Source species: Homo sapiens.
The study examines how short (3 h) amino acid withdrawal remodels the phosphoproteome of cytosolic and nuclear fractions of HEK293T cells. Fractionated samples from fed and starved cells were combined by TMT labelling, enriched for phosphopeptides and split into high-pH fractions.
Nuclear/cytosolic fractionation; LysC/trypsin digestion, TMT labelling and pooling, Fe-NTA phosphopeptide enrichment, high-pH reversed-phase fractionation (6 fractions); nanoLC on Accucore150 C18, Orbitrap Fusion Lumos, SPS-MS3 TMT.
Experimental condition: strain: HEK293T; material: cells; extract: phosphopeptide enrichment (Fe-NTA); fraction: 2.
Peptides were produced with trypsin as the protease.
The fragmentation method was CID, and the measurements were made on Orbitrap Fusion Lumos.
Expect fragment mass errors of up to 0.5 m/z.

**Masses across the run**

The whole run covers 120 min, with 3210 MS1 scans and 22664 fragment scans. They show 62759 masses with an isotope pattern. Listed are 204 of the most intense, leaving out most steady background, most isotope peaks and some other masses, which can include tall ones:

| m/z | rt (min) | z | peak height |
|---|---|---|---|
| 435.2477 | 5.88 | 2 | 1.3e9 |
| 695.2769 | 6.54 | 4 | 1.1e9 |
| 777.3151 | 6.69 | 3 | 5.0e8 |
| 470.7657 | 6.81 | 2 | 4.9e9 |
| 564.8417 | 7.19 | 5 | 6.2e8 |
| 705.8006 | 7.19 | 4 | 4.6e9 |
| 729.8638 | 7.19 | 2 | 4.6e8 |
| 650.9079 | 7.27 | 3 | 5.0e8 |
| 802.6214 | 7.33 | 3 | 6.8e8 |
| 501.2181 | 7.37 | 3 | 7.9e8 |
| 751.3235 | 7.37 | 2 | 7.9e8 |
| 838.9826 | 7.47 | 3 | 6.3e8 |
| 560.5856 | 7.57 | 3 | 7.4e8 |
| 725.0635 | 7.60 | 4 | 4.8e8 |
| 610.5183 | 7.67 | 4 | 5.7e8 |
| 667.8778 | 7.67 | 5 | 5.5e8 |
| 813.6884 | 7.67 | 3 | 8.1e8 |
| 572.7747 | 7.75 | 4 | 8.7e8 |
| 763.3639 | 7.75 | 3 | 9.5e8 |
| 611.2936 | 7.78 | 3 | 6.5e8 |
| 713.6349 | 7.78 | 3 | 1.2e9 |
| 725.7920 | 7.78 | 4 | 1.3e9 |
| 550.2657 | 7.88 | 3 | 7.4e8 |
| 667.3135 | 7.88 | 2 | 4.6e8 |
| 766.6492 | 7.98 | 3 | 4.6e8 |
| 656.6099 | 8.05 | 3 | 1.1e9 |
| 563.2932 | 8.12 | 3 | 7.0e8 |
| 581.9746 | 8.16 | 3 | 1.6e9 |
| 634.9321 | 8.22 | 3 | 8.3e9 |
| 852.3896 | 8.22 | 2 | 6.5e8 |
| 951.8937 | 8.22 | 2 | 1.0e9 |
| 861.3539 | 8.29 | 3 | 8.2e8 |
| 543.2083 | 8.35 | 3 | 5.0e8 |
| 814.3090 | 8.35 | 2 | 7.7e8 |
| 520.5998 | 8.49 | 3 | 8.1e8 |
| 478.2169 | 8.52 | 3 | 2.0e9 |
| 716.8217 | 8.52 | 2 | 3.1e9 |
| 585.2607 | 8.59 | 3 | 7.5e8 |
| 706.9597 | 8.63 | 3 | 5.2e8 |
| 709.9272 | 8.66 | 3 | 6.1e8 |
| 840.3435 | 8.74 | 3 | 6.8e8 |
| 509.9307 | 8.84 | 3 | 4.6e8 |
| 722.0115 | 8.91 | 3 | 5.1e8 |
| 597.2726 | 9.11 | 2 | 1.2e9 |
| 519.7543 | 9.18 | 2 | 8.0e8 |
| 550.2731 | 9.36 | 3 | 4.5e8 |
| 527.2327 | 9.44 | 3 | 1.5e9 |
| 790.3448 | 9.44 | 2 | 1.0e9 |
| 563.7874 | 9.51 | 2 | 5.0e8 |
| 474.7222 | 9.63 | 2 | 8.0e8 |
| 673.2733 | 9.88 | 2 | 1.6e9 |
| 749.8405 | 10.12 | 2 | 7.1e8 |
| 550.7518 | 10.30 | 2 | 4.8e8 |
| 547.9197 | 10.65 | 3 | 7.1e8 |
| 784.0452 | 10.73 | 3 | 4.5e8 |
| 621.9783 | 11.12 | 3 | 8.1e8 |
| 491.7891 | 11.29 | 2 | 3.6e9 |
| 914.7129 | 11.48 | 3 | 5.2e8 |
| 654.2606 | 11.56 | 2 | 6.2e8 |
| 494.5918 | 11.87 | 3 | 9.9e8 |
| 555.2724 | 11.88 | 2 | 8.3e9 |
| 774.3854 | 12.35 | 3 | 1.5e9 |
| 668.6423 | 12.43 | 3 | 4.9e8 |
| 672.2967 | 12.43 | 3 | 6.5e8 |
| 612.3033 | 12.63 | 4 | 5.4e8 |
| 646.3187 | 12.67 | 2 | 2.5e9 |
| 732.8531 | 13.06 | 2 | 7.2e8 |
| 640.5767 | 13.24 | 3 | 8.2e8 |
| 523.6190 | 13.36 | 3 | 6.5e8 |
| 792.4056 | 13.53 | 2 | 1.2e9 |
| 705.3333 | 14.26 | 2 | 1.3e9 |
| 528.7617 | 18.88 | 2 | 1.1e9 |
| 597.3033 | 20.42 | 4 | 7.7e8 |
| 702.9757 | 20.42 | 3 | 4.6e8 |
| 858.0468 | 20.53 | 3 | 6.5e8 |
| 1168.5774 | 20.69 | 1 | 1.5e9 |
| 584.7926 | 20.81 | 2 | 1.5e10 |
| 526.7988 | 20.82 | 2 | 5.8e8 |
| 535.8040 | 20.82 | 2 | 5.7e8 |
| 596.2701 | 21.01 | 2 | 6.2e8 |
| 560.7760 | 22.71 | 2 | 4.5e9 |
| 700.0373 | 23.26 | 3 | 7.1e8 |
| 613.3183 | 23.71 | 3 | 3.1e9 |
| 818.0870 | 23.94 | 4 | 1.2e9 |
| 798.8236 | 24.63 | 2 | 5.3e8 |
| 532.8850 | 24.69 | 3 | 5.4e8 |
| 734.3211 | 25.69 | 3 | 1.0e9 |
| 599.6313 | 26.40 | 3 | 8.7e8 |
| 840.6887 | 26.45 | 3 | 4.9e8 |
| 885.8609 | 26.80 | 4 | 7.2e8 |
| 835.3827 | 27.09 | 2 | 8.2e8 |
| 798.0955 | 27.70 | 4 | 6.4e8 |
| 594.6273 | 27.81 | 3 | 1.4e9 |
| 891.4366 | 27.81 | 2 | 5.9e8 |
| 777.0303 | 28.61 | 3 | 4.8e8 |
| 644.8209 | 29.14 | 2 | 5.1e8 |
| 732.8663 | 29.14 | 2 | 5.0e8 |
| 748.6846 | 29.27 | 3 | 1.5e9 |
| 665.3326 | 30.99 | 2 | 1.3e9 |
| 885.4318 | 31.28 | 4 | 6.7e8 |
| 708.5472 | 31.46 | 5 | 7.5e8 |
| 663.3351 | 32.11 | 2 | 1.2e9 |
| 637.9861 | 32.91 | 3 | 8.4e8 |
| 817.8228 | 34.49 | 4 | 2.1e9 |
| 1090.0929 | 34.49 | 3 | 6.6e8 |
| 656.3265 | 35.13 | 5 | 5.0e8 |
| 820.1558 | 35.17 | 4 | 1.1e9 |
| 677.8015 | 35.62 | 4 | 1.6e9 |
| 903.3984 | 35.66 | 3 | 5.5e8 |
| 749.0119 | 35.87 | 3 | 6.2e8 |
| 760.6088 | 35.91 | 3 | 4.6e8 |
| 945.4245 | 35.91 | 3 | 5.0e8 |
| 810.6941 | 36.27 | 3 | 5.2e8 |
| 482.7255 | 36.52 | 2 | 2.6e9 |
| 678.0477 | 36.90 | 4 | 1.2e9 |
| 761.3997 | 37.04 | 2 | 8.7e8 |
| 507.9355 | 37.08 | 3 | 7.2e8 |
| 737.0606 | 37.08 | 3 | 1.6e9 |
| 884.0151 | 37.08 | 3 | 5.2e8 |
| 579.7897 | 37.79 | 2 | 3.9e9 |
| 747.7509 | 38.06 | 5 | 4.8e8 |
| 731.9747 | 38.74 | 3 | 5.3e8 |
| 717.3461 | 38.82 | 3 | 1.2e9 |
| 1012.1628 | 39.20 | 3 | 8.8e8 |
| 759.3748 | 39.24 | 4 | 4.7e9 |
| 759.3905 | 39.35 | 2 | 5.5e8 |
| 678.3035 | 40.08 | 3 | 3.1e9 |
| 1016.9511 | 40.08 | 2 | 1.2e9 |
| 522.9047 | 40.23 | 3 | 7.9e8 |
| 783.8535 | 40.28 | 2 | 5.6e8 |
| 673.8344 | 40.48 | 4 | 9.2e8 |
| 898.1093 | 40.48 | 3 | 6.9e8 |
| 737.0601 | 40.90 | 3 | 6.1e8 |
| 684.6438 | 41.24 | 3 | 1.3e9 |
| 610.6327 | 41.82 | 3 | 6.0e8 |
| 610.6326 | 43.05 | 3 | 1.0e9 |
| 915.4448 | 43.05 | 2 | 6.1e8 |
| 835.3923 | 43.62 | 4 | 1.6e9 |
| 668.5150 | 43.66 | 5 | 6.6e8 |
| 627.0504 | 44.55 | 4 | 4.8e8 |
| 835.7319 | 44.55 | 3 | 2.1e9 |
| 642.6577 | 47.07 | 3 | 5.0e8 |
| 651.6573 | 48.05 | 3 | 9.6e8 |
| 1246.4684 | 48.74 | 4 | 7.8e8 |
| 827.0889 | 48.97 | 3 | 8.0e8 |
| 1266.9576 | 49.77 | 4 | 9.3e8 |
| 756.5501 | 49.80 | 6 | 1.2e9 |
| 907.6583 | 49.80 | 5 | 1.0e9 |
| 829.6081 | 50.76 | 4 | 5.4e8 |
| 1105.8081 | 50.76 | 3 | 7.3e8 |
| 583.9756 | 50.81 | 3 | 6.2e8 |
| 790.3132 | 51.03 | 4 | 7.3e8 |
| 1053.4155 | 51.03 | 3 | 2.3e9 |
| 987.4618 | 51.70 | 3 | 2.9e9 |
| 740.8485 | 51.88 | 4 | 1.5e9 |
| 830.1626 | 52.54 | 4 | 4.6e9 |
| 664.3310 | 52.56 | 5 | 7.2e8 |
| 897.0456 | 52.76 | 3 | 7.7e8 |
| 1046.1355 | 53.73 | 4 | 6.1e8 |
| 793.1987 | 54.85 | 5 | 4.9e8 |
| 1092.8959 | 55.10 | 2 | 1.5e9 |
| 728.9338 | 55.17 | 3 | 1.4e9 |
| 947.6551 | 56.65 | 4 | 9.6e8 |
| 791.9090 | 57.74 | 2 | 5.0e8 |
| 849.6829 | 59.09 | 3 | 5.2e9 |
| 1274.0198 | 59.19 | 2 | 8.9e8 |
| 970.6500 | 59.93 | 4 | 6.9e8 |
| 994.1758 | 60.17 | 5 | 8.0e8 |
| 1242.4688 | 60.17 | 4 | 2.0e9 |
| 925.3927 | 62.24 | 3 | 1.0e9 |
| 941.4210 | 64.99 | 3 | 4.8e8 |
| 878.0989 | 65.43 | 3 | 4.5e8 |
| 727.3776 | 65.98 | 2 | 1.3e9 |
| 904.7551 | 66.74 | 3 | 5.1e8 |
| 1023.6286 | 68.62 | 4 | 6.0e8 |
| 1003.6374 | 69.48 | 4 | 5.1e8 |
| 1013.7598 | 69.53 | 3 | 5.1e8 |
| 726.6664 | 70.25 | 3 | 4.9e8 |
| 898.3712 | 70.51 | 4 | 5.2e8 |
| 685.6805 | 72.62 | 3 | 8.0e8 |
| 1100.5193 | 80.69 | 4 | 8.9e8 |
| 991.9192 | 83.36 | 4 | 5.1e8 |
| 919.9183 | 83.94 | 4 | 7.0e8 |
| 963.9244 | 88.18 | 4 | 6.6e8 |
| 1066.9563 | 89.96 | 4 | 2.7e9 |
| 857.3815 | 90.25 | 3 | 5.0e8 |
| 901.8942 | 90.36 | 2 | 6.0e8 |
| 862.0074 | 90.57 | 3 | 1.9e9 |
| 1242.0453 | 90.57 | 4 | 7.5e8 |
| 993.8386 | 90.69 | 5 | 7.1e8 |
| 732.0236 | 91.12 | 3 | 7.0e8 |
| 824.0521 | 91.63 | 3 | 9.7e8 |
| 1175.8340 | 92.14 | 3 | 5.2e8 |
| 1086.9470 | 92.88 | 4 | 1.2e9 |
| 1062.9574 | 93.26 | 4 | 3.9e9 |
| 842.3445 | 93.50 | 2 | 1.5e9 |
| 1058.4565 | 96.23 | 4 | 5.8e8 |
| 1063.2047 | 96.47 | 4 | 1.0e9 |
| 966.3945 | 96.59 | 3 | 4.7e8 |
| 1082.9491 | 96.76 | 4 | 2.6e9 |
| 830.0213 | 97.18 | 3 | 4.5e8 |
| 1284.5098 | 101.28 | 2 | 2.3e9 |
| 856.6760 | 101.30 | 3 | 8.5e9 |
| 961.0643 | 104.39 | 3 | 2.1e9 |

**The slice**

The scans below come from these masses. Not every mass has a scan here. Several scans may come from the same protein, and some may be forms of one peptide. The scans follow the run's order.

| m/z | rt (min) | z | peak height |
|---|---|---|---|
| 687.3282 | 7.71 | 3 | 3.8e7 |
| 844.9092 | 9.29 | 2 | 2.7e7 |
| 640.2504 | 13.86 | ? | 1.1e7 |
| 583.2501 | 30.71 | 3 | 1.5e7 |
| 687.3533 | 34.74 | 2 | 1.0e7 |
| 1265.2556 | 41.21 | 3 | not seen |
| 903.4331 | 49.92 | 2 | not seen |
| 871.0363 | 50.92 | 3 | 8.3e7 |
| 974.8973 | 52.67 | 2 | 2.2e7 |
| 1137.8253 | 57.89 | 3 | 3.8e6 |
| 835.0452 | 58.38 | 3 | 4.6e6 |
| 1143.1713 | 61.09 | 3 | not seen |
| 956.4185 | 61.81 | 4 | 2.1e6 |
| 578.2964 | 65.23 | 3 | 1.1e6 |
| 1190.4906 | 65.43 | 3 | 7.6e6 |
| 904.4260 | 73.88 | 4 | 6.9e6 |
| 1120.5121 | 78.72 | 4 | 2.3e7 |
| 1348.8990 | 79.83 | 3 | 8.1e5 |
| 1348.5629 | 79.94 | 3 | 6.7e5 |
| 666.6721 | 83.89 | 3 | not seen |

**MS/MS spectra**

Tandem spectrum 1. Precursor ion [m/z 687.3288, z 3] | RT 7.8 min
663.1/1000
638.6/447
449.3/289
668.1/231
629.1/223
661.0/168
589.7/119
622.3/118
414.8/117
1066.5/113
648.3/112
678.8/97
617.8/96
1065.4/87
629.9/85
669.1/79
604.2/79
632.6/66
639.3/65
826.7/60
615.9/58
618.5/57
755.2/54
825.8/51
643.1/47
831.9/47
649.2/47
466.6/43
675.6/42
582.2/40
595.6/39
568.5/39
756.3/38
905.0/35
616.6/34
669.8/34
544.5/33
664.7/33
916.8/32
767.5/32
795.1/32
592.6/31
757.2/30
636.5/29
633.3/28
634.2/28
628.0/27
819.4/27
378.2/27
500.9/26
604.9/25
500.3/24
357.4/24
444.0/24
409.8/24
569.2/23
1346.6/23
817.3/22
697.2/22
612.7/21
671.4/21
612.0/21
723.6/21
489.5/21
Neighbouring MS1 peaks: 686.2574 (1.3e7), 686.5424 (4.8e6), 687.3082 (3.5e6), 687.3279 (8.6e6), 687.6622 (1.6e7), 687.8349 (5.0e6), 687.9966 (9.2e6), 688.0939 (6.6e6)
Peak assignments: 755.2: y9; 378.2: y9^2; 616.6: y14^2; 414.8: b5^2; 617.8: b9^2; 604.2: b10-H3PO4^2; 817.3: b16-H3PO4^2; 449.3: y11^2 or b6-H3PO4^2; 1065.4: y13 or b8-H3PO4
Assignment: (+229.16)-TERPDS(+79.97)PAAAPGSGGAPGR, probability 90%
Source protein: Sal-like protein 3 (SALL3, Q9BXA9)

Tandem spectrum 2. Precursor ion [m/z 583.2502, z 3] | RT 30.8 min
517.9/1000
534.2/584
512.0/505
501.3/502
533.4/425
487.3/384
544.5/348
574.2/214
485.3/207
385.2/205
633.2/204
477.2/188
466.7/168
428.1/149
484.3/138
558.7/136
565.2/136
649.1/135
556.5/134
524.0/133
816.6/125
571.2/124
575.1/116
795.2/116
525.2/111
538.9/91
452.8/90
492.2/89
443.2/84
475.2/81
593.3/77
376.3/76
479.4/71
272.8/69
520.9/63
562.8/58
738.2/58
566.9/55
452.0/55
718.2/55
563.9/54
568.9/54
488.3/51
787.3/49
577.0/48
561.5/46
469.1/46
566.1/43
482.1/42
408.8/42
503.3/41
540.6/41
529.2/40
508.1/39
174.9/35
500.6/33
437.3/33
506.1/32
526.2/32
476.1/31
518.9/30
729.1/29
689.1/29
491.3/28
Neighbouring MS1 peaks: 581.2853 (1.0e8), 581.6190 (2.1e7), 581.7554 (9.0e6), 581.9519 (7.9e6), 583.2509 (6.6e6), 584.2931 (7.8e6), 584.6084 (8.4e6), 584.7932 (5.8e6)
Peak assignments: 174.9: y1; 385.2: y3; 649.1: y5; 408.8: y6^2; 477.2: y7^2; 795.2: b5; 466.7: b6^2; 787.3: b11^2; 718.2: y6-H3PO4; 428.1: y7-H3PO4^2; 487.3: b3-H3PO4; 501.3: b7-H3PO4^2; 633.2: b9-H3PO4^2; 533.4: y9-H3PO4^2 or y8^2; 488.3: b3-H3PO4 isotope
Assignment: (+229.16)-SST(+79.97)PLHS(+79.97)PS(+79.97)PIR, probability 70%; alternatively (+229.16)-SS(+79.97)TPLHS(+79.97)PS(+79.97)PIR, probability 15%; alternatively (+229.16)-S(+79.97)STPLHS(+79.97)PS(+79.97)PIR, probability 10%
Source protein: BAG family molecular chaperone regulator 3 (BAG3, O95817)

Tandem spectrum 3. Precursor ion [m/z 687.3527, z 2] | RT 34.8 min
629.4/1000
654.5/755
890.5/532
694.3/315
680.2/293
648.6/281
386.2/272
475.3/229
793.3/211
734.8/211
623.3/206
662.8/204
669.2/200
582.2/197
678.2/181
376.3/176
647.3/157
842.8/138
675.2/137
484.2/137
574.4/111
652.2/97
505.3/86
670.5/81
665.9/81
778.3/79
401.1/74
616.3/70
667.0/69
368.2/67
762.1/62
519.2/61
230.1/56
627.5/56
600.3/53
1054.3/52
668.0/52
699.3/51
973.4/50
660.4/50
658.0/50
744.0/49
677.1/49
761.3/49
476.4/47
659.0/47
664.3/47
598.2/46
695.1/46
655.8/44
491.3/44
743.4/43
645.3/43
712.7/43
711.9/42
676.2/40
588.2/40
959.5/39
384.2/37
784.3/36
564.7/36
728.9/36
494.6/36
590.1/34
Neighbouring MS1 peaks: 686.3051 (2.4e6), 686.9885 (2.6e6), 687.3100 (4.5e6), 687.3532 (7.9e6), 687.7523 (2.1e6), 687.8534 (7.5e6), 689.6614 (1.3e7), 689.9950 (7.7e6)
Peak assignments: 401.1: y3; 694.3: y6; 793.3: y7; 890.5: y8; 484.2: b2; 680.2: b4; 973.4: b7; 384.2: y3-NH3; 959.5: y9-H3PO4; 386.2: b2-H3PO4; 582.2: b4-H3PO4; 652.2: a4; 678.2: p-H2O^2; 695.1: y6 isotope
Assignment: (+229.16)-SS(+79.97)PVPPVPER, probability 85%; alternatively (+229.16)-S(+79.97)SPVPPVPER, probability 10%
Source protein: Protein FAM83H (FAM83H, Q6ZRV2)

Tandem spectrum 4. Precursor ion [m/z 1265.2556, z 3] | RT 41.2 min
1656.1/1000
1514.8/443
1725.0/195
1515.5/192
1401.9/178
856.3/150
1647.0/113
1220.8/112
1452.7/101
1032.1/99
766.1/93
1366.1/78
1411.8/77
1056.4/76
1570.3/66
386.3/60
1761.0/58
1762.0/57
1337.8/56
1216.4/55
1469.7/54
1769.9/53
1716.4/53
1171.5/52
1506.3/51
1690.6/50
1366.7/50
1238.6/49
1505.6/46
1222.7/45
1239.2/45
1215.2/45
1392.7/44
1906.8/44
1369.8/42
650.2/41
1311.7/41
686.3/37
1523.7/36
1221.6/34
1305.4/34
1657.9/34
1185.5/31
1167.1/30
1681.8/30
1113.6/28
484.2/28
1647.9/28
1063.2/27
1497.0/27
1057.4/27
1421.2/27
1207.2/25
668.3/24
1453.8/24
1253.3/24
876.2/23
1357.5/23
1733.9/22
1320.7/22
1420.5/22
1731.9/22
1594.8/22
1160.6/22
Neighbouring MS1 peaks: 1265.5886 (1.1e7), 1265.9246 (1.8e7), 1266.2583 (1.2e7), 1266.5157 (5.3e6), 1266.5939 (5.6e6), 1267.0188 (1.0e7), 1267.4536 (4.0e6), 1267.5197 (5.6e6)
Peak assignments: 856.3: y9; 1056.4: y11; 1185.5: y12; 1452.7: y15; 1523.7: y16; 1594.8: y17; 1906.8: y20; 1032.1: y21^2; 1160.6: y23^2; 1366.1: y28^2; 1401.9: y29^2; 1514.8: y31^2; 1656.1: y34^2; 484.2: b2; 766.1: b5; 1063.2: b8; 1731.9: b15; 1369.8: b25^2; 1469.7: b27^2; 386.3: b2-H3PO4; 668.3: b5-H3PO4; 1320.7: b25-H3PO4^2; 1420.5: b27-H3PO4^2; 1647.0: y34-H2O^2 or y34-NH3^2; 1057.4: y11 isotope; 1453.8: y15 isotope
Assignment: (+229.16)-SS(+79.97)PGQPEAGPEGAQERPSQAAPAVEAEGPGSSQAPR, probability 80%; alternatively (+229.16)-S(+79.97)SPGQPEAGPEGAQERPSQAAPAVEAEGPGSSQAPR, probability 10%
Source protein: Alpha-taxilin (TXLNA, P40222)

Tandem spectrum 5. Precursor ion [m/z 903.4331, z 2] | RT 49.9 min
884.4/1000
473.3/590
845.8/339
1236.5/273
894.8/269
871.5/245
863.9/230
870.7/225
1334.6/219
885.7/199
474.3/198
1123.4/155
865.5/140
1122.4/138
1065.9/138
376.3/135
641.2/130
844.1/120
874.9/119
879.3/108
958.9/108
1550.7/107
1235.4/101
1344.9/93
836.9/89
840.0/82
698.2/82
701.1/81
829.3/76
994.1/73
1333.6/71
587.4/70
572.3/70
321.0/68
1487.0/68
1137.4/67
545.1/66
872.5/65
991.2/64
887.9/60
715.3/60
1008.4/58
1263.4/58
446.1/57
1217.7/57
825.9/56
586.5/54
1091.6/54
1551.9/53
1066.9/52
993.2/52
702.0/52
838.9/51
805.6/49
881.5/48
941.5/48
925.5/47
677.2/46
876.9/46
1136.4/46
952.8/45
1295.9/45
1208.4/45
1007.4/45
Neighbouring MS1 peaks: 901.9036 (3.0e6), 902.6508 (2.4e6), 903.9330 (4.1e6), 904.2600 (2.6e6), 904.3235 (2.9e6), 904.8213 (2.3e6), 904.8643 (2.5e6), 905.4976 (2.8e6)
Peak assignments: 376.3: y1; 473.3: y2; 586.5: y3; 715.3: y4; 1007.4: y6; 1136.4: y7; 446.1: b2; 1091.6: b7; 1333.6: b9; 572.3: b4-H3PO4; 701.1: b5-H3PO4; 993.2: b7-H3PO4; 1122.4: b8-H3PO4; 1235.4: b9-H3PO4; 474.3: y2 isotope
Assignment: (+229.16)-SEGS(+79.97)EYEEIPK(+229.16), probability 60%; alternatively (+229.16)-SEGS(+79.97)EYEELPK(+229.16), probability 25%; alternatively (+229.16)-S(+79.97)EGSEYEEIPK(+229.16), probability 10%
Source protein: Protein PRRC2A (PRRC2A, P48634) (or a close relative)

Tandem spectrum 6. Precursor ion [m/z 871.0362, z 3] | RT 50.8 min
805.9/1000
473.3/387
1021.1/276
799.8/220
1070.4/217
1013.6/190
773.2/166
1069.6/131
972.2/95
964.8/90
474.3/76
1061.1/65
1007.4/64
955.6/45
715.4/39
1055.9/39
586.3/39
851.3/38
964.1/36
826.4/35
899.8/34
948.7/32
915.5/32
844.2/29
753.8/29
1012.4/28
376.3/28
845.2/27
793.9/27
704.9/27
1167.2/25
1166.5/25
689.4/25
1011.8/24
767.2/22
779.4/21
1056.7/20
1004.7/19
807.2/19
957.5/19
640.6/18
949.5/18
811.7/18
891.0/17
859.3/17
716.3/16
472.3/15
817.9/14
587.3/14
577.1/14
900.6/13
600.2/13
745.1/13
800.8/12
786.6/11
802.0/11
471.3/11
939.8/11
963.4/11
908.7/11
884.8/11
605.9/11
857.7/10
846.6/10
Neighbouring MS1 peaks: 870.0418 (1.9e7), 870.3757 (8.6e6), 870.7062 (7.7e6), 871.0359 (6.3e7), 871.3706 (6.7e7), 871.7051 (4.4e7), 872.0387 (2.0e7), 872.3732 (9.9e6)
Peak assignments: 376.3: y1; 473.3: y2; 586.3: y3; 715.4: y4; 844.2: y5; 1007.4: y6; 826.4: y5-H2O; 689.4: b10-H3PO4^2; 753.8: b11-H3PO4^2; 899.8: b13-H3PO4^2; 964.8: b14-H3PO4^2; 1021.1: b15-H3PO4^2; 1013.6: b14^2 or y14-NH3^2; 1069.6: b16-H3PO4^2 or b15^2; 474.3: y2 isotope; 587.3: y3 isotope; 716.3: y4 isotope
Assignment: (+229.16)-TAS(+79.97)ETRS(+79.97)EGS(+79.97)EYEEIPK(+229.16), probability 45%; alternatively (+229.16)-T(+79.97)ASETRS(+79.97)EGS(+79.97)EYEEIPK(+229.16), probability 20%; alternatively (+229.16)-TAS(+79.97)ET(+79.97)RSEGS(+79.97)EYEEIPK(+229.16), probability 15%; alternatively (+229.16)-T(+79.97)ASET(+79.97)RSEGS(+79.97)EYEEIPK(+229.16), probability 5%
Source protein: Protein PRRC2A (PRRC2A, P48634)

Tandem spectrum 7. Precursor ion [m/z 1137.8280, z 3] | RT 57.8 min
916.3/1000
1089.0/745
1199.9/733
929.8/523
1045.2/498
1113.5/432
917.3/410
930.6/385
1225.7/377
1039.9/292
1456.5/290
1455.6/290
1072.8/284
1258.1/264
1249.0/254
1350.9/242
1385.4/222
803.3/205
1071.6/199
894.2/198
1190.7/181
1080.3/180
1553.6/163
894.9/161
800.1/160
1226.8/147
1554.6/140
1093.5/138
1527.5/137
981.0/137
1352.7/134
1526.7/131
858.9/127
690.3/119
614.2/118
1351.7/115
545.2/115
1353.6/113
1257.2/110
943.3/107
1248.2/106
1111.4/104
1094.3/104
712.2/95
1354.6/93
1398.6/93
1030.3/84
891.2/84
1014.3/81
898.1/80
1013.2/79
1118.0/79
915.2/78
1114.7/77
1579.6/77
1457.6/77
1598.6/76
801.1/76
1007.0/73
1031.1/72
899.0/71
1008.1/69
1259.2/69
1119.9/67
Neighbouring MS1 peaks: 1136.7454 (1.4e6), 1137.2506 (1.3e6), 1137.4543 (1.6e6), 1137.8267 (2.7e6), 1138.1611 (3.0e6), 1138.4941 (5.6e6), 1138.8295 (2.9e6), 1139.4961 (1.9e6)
Peak assignments: 545.2: y5; 712.2: y6; 1013.2: y9; 1456.5: y14; 1553.6: y15; 1030.3: y20^2; 690.3: b4; 803.3: b5; 1225.7: b9; 858.9: b14^2; 894.9: b15^2; 929.8: b16^2; 1007.0: b18^2; 1071.6: b19^2; 1350.9: b25^2; 1455.6: y15-H3PO4; 981.0: y20-H3PO4^2; 1045.2: y22-H3PO4^2; 1352.7: y27-H2O^2; 1385.4: b26-H3PO4^2; 1199.9: y24^2 or b22^2; 1526.7: y16-H3PO4 or b29-H3PO4^2; 1226.8: b9 isotope; 1457.6: y14 isotope; 1554.6: y15 isotope
Assignment: (+229.16)-SDEELLPPDGAPEHAAPGEGAEDADS(+79.97)GPESR, probability 75%; alternatively (+229.16)-SDEELLPPDGAPEHAAPGEGAEDADSGPES(+79.97)R, probability 25%
Source protein: Sal-like protein 3 (SALL3, Q9BXA9)

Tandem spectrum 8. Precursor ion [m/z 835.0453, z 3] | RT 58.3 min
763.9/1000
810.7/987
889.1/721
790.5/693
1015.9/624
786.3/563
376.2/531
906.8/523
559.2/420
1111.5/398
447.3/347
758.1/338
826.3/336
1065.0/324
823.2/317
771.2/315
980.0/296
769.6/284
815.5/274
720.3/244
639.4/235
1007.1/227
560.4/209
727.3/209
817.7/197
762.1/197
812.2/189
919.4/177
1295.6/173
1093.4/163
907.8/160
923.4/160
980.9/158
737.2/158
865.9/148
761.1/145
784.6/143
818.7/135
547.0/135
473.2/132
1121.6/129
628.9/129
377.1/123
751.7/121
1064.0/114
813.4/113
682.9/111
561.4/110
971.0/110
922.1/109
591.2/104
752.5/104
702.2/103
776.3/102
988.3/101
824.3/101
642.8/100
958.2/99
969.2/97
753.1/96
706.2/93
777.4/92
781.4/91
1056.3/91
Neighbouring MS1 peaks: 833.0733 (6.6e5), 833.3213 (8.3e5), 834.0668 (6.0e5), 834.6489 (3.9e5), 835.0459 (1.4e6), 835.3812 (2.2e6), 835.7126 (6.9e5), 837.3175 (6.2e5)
Peak assignments: 376.2: y1; 447.3: y2; 727.3: y4; 1295.6: y9; 919.4: b7; 1121.6: b9; 889.1: b15^2; 923.4: b16-H3PO4^2; 980.0: b17-H3PO4^2; 1015.9: b18-H3PO4^2; 639.4: b11-H3PO4^2 or y9-H2O^2; 682.9: b12-H3PO4^2 or y10-H2O^2; 823.2: b14-H2O^2 or y14-H3PO4^2; 377.1: y1 isotope
Assignment: (+229.16)-SSELDASDSSS(+79.97)SSNLS(+79.97)LAK(+229.16), probability 40%; alternatively (+229.16)-SSELDASDSS(+79.97)SSSNLS(+79.97)LAK(+229.16), probability 30%; alternatively (+229.16)-SSELDASDSSSS(+79.97)SNLS(+79.97)LAK(+229.16), probability 10%; alternatively none of these, probability 20%
Source protein: MAP/microtubule affinity-regulating kinase 3 (MARK3, P27448)

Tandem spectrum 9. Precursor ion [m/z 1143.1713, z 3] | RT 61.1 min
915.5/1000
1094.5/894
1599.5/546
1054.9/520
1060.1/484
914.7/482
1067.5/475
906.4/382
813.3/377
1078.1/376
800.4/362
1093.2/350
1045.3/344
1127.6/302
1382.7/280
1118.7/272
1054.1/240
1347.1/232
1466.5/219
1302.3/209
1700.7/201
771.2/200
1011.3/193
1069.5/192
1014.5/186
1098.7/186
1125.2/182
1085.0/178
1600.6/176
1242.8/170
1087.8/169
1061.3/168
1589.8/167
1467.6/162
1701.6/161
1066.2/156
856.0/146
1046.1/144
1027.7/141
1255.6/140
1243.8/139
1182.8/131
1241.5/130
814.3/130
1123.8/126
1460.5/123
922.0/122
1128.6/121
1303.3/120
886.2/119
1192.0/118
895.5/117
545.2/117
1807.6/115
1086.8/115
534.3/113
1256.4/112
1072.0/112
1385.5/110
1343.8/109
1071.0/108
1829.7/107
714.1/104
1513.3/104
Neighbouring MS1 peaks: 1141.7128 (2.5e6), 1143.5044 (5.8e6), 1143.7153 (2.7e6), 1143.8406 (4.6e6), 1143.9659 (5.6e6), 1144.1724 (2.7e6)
Peak assignments: 1094.5: y9; 1700.7: y14; 813.3: b6; 1014.5: b8; 1127.6: b9; 1255.6: b10; 1599.5: b13; 800.4: b13^2; 1054.1: b17^2; 906.4: b15-H3PO4^2; 1045.3: b17-H2O^2; 1054.9: b18-H3PO4^2; 1118.7: b19-H3PO4^2; 814.3: b6 isotope; 1128.6: b9 isotope; 1256.4: b10 isotope; 1600.6: b13 isotope; 1701.6: y14 isotope
Assignment: (+229.16)-VQGEAVSNIQENTQT(+79.97)PTVQEESEEEEVD, probability 60%; alternatively (+229.16)-VQGEAVSNIQENTQTPTVQEES(+79.97)EEEEVD, probability 20%; alternatively none of these, probability 20%
Source protein: Nascent polypeptide-associated complex subunit alpha (NACA, Q13765)

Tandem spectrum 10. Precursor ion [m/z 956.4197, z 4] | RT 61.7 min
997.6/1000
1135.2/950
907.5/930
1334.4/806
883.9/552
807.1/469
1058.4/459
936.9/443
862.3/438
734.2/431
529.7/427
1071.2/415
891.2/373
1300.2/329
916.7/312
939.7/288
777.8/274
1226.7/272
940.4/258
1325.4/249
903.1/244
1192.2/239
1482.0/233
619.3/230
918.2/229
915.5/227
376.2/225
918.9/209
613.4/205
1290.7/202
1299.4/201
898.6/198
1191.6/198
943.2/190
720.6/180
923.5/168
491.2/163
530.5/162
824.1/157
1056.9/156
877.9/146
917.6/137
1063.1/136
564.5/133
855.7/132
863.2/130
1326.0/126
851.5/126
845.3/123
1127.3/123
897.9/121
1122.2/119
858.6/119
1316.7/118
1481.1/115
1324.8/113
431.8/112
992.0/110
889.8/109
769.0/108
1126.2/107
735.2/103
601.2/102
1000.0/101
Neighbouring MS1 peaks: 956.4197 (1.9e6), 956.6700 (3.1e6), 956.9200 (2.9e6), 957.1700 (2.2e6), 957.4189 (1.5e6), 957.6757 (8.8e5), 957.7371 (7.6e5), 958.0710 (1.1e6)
Peak assignments: 376.2: y1; 491.2: y2; 619.3: y3; 734.2: y4; 862.3: y5; 431.8: y5^2; 1058.4: y7; 529.7: y7^2; 613.4: y8^2; 777.8: y11^2; 915.5: y13^2; 1056.9: y16^2; 939.7: b15^2; 997.6: b16^2; 1071.2: b17^2; 1135.2: b18^2; 1192.2: b19^2; 1299.4: b21^2; 1481.1: b24^2; 601.2: y3-H2O; 845.3: y5-NH3; 807.1: b13-H3PO4^2; 891.2: b15-H3PO4^2; 1290.7: b21-H2O^2; 1334.4: b22-H3PO4^2; 855.7: b13^2 or b14-H3PO4^2; 735.2: y4 isotope; 863.2: y5 isotope
Assignment: (+229.16)-EGETQGVAFEHES(+79.97)PADFQNSQS(+79.97)PVQDQDK(+229.16), probability 55%; alternatively (+229.16)-EGET(+79.97)QGVAFEHESPADFQNSQS(+79.97)PVQDQDK(+229.16), probability 30%; alternatively none of these, probability 15%
Source protein: RNA-binding protein 6 (RBM6, P78332)

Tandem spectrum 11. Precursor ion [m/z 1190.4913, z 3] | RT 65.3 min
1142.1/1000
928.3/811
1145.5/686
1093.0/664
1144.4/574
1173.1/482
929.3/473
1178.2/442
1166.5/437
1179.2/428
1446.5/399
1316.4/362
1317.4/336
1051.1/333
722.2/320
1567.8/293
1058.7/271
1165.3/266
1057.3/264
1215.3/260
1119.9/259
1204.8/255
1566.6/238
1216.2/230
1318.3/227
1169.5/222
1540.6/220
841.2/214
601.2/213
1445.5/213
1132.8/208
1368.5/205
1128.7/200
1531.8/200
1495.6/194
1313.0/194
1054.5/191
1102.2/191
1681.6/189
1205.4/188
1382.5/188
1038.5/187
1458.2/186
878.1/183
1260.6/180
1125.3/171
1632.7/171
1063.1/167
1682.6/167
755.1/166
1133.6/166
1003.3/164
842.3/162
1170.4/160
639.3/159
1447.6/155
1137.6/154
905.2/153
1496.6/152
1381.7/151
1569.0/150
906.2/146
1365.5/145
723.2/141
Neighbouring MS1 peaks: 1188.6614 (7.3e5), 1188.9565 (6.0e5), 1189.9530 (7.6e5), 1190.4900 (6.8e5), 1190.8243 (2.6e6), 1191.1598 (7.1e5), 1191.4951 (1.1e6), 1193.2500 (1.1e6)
Peak assignments: 639.3: y5; 841.2: y7; 928.3: y8; 1057.3: y9; 1144.4: y10; 1215.3: y11; 1316.4: y12; 1445.5: y13; 722.2: b4; 1165.3: b8; 1495.6: b11; 1566.6: b12; 1063.1: b16^2; 1178.2: b18^2; 1093.0: y19-H2O^2; 905.2: b6-H2O or b14^2; 723.2: b4 isotope; 929.3: y8 isotope; 1216.2: y11 isotope; 1317.4: y12 isotope; 1496.6: b11 isotope
Assignment: (+229.16)-S(+79.97)PDLSNQNSDQANEEWETASESSDFTSER, probability 80%; alternatively (+229.16)-SPDLS(+79.97)NQNSDQANEEWETASESSDFTSER, probability 15%
Source protein: Protein PRRC2A (PRRC2A, P48634)

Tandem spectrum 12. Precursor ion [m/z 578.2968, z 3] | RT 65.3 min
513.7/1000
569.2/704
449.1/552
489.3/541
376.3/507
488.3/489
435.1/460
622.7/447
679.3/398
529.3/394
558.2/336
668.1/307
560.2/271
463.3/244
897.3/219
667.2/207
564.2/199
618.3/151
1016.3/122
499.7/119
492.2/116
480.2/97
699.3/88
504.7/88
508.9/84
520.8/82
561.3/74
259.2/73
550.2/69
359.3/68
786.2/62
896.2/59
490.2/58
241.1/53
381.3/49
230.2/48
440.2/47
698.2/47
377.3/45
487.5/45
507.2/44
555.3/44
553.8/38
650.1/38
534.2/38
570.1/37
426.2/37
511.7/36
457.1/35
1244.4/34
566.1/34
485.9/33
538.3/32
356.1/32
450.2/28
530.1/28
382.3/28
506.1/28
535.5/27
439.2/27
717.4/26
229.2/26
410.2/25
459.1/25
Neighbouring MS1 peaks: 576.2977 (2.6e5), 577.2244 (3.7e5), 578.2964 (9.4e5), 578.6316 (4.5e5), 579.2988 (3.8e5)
Peak assignments: 376.3: y1; 489.3: y2; 618.3: y3; 717.4: y4; 786.2: b4; 1016.3: b6; 508.9: b6^2; 558.2: b7^2; 1244.4: b8; 622.7: b8^2; 679.3: b9^2; 699.3: y4-H2O; 435.1: b5-H2O^2; 499.7: b6-H2O^2; 377.3: y1 isotope; 490.2: y2 isotope
Assignment: (+229.16)-SPEY(+79.97)TEVELK(+229.16), probability 75%; alternatively (+229.16)-S(+79.97)PEYTEVELK(+229.16), probability 10%; alternatively none of these, probability 15%
Source protein: RNA-binding protein 20 (RBM20, Q5T481)

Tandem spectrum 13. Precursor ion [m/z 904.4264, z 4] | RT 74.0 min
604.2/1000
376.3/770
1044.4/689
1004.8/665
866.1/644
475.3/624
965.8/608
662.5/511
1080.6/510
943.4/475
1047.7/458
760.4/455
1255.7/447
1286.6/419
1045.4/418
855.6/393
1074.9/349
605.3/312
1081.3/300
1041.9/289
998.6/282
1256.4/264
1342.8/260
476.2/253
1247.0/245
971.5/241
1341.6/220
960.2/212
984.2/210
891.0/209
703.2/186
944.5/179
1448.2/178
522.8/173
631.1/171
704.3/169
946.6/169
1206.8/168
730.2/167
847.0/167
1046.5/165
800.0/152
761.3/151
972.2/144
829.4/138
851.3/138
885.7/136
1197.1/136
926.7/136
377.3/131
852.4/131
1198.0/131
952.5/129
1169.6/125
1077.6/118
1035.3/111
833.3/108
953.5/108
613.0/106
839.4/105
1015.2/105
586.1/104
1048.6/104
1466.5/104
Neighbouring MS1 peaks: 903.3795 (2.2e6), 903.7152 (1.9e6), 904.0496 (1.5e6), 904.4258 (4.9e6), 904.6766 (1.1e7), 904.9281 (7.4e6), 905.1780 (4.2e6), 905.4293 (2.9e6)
Peak assignments: 376.3: y1; 475.3: y2; 604.2: y3; 703.2: y4; 760.4: y5; 943.4: b6; 1044.4: b7; 522.8: b7^2; 1341.6: b10; 800.0: b12^2; 1255.7: b19^2; 1197.1: b18-H2O^2; 1206.8: b19-H3PO4^2; 377.3: y1 isotope; 476.2: y2 isotope; 605.3: y3 isotope; 761.3: y5 isotope; 1045.4: b7 isotope
Assignment: (+229.16)-IQENTQTPTVQEES(+79.97)EEEEVDETGVEVK(+229.16), probability 60%; alternatively (+229.16)-IQENTQTPTVQEESEEEEVDET(+79.97)GVEVK(+229.16), probability 15%; alternatively (+229.16)-IQENTQTPT(+79.97)VQEESEEEEVDETGVEVK(+229.16), probability 10%; alternatively none of these, probability 15%
Source protein: Nascent polypeptide-associated complex subunit alpha (NACA, Q13765) (or a close relative)

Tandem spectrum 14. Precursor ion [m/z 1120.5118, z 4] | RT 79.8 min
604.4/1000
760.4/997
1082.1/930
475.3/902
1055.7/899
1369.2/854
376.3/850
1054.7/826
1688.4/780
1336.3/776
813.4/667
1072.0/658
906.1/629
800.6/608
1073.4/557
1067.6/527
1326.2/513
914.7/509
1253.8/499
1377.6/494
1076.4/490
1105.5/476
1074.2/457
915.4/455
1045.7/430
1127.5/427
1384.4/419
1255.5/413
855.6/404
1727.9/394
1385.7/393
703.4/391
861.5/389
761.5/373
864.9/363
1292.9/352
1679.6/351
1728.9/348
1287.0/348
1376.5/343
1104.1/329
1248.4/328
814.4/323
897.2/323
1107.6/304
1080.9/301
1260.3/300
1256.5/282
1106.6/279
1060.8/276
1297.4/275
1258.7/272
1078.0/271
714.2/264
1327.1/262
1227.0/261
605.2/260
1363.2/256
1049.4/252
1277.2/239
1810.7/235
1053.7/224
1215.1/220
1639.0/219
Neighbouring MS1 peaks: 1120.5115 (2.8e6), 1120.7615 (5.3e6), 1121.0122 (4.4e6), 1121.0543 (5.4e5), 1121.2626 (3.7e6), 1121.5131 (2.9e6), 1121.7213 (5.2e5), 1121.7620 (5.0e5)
Peak assignments: 376.3: y1; 475.3: y2; 604.4: y3; 703.4: y4; 760.4: y5; 861.5: y6; 1105.5: y8; 1376.5: y21^2; 714.2: b5; 813.4: b6; 1127.5: b9; 1255.5: b10; 1727.9: b14; 1053.7: b17^2; 1277.2: y20-H2O^2; 1639.0: b27-H3PO4^2; 605.2: y3 isotope; 761.5: y5 isotope; 814.4: b6 isotope; 1106.6: y8 isotope; 1256.5: b10 isotope; 1728.9: b14 isotope
Assignment: (+229.16)-VQGEAVSNIQENTQT(+79.97)PTVQEES(+79.97)EEEEVDETGVEVK(+229.16), probability 40%; alternatively (+229.16)-VQGEAVSNIQENTQTPT(+79.97)VQEES(+79.97)EEEEVDETGVEVK(+229.16), probability 15%; alternatively (+229.16)-VQGEAVSNIQENT(+79.97)QTPTVQEES(+79.97)EEEEVDETGVEVK(+229.16), probability 10%; alternatively (+229.16)-VQGEAVSNIQENTQT(+79.97)PT(+79.97)VQEESEEEEVDETGVEVK(+229.16), probability 10%; alternatively none of these, probability 25%
Source protein: Nascent polypeptide-associated complex subunit alpha (NACA, Q13765), if the peptide is right

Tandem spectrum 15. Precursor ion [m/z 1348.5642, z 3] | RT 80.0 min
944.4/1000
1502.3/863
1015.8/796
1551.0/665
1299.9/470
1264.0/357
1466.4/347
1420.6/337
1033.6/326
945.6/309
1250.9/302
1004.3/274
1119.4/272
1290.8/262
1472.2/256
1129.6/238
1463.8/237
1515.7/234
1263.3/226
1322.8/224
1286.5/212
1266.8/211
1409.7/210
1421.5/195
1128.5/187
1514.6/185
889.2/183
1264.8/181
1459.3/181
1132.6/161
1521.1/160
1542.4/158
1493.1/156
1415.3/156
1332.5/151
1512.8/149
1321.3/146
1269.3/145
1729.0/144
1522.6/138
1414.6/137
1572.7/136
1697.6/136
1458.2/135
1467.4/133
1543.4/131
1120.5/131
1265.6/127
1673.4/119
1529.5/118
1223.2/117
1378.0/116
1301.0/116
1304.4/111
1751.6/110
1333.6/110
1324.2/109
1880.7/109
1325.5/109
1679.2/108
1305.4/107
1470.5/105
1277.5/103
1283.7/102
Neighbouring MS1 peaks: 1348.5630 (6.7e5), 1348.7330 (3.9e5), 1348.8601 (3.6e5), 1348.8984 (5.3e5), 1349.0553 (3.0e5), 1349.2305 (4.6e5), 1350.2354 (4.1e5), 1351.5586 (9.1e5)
Peak assignments: 944.4: y6; 1128.5: y8; 1265.6: y9; 1515.7: y11; 1033.6: y15^2; 1521.1: y23^2; 1004.3: b7; 1119.4: b8; 1420.6: b11; 1551.0: b24^2; 1264.0: y19-H3PO4^2; 1409.7: b22-H3PO4^2; 1466.4: b23-H3PO4^2; 1679.2: b27-H3PO4^2; 945.6: y6 isotope; 1120.5: b8 isotope; 1421.5: b11 isotope
Assignment: (+229.16)-ASQEEDDDADDFES(+79.97)DYEEESYHLAPEEVNK(+229.16), probability 85%; alternatively none of these, probability 15%
Source protein: Transcription factor TFIIIB component B'' homolog (BDP1, A6H8Y1)

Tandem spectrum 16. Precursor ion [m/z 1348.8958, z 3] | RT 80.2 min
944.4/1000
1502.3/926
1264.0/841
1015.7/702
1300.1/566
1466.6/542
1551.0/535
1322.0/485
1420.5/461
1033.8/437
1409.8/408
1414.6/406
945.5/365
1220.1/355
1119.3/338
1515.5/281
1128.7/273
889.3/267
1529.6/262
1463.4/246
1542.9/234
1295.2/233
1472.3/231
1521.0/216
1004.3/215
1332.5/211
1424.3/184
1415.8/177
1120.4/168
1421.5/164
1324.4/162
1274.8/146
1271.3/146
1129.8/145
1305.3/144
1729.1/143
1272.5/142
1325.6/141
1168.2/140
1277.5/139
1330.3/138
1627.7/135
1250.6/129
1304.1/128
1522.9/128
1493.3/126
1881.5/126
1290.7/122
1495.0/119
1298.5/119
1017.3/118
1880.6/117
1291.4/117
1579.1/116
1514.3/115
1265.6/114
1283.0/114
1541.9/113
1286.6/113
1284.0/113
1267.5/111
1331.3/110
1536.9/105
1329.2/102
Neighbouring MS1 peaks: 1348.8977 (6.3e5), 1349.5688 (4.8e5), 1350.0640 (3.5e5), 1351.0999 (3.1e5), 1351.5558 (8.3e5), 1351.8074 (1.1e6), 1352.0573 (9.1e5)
Peak assignments: 944.4: y6; 1015.7: y7; 1128.7: y8; 1265.6: y9; 1033.8: y15^2; 1463.4: y22^2; 1521.0: y23^2; 889.3: b6; 1004.3: b7; 1119.3: b8; 1305.3: b10; 1420.5: b11; 1551.0: b24^2; 1627.7: y12-NH3; 1880.6: b15-H3PO4; 1409.8: b22-H3PO4^2; 1515.5: y11 or b23^2; 945.5: y6 isotope; 1120.4: b8 isotope; 1129.8: y8 isotope; 1421.5: b11 isotope; 1881.5: b15-H3PO4 isotope
Assignment: (+229.16)-ASQEEDDDADDFES(+79.97)DYEEESYHLAPEEVNK(+229.16) isolated at M+1, probability 70%; alternatively (+229.16)-ASQEEDDDADDFESDYEEES(+79.97)YHLAPEEVNK(+229.16) isolated at M+1, probability 15%; alternatively none of these, probability 15%
Source protein: Transcription factor TFIIIB component B'' homolog (BDP1, A6H8Y1)

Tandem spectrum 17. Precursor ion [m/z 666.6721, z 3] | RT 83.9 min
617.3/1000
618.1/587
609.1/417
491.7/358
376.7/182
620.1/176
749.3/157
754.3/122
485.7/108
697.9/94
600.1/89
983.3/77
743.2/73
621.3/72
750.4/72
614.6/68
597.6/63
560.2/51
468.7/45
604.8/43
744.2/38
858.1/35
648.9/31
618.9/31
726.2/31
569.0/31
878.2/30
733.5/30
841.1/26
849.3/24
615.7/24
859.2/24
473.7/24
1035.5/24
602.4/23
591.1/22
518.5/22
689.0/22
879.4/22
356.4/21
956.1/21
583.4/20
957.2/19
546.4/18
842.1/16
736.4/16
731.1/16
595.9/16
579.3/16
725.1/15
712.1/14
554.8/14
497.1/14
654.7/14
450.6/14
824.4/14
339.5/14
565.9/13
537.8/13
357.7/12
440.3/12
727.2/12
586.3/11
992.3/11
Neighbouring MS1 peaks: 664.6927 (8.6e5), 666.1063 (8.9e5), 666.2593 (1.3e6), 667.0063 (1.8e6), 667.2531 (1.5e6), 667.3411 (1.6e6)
Peak assignments: 376.7: y1; 491.7: y2; 604.8: y3; 697.9: b10^2
Assignment: (+229.16)-T(+79.97)PEVIDATEEIDK(+229.16), probability 70%; alternatively none of these, probability 30%
Source protein: Transcription factor TFIIIB component B'' homolog (BDP1, A6H8Y1), if the peptide is right

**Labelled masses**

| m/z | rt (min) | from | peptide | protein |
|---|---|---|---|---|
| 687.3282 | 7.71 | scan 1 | (+229.16)-TERPDS(+79.97)PAAAPGSGGAPGR | SALL3 |
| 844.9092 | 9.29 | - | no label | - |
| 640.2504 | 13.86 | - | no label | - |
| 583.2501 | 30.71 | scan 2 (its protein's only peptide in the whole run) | (+229.16)-SST(+79.97)PLHS(+79.97)PS(+79.97)PIR (site uncertain) | BAG3 (rests on one peptide) |
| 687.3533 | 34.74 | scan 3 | (+229.16)-SS(+79.97)PVPPVPER (site uncertain) | FAM83H |
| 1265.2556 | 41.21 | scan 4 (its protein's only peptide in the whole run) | (+229.16)-SS(+79.97)PGQPEAGPEGAQERPSQAAPAVEAEGPGSSQAPR (site uncertain) | TXLNA (rests on one peptide) |
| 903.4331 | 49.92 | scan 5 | (+229.16)-SEGS(+79.97)EYEEIPK(+229.16) (site uncertain) | PRRC2A (or a close relative) |
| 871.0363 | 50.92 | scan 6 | (+229.16)-TAS(+79.97)ETRS(+79.97)EGS(+79.97)EYEEIPK(+229.16) (site uncertain) | PRRC2A |
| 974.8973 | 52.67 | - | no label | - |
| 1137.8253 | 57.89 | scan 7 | (+229.16)-SDEELLPPDGAPEHAAPGEGAEDADS(+79.97)GPESR (site uncertain) | SALL3 |
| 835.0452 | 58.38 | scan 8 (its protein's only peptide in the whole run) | (+229.16)-SSELDASDSSS(+79.97)SSNLS(+79.97)LAK(+229.16) (site uncertain) | MARK3 (rests on one peptide) |
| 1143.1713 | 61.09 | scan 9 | (+229.16)-VQGEAVSNIQENTQT(+79.97)PTVQEESEEEEVD (site uncertain) | NACA |
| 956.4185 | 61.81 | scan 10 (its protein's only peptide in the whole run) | (+229.16)-EGETQGVAFEHES(+79.97)PADFQNSQS(+79.97)PVQDQDK(+229.16) (site uncertain) | RBM6 (rests on one peptide) |
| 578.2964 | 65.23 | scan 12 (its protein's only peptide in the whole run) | (+229.16)-SPEY(+79.97)TEVELK(+229.16) (site uncertain) | RBM20 (rests on one peptide) |
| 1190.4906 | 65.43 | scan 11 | (+229.16)-S(+79.97)PDLSNQNSDQANEEWETASESSDFTSER (site uncertain) | PRRC2A |
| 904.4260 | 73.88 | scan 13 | (+229.16)-IQENTQTPTVQEES(+79.97)EEEEVDETGVEVK(+229.16) (site uncertain) | NACA (or a close relative) |
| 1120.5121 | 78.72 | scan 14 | (+229.16)-VQGEAVSNIQENTQT(+79.97)PTVQEES(+79.97)EEEEVDETGVEVK(+229.16) (only a guess) | NACA, if the peptide is right |
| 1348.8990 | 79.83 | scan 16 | (+229.16)-ASQEEDDDADDFES(+79.97)DYEEESYHLAPEEVNK(+229.16) isolated at M+1 (site uncertain) | BDP1 |
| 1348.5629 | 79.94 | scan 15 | (+229.16)-ASQEEDDDADDFES(+79.97)DYEEESYHLAPEEVNK(+229.16) | BDP1 |
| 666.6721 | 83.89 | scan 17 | (+229.16)-T(+79.97)PEVIDATEEIDK(+229.16) (uncertain) | BDP1, if the peptide is right |

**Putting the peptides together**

- Scans 1 and 7: 2 peptides of Sal-like protein 3 (SALL3, Q9BXA9). These scans cover residues 14-44 and 935-953 of its 1300 residues.
- Scans 5, 6 and 11: 3 peptides of Protein PRRC2A (PRRC2A, P48634). These scans cover residues 1083-1099 and 1306-1334 of its 2157 residues. 1 of the peptides could also come from a close relative.
- Scans 9 and 13: 2 peptides of Nascent polypeptide-associated complex subunit alpha (NACA, Q13765). These scans cover residues 145-179 of its 215 residues. 1 of the peptides could also come from a close relative. Scan 14 may belong here too.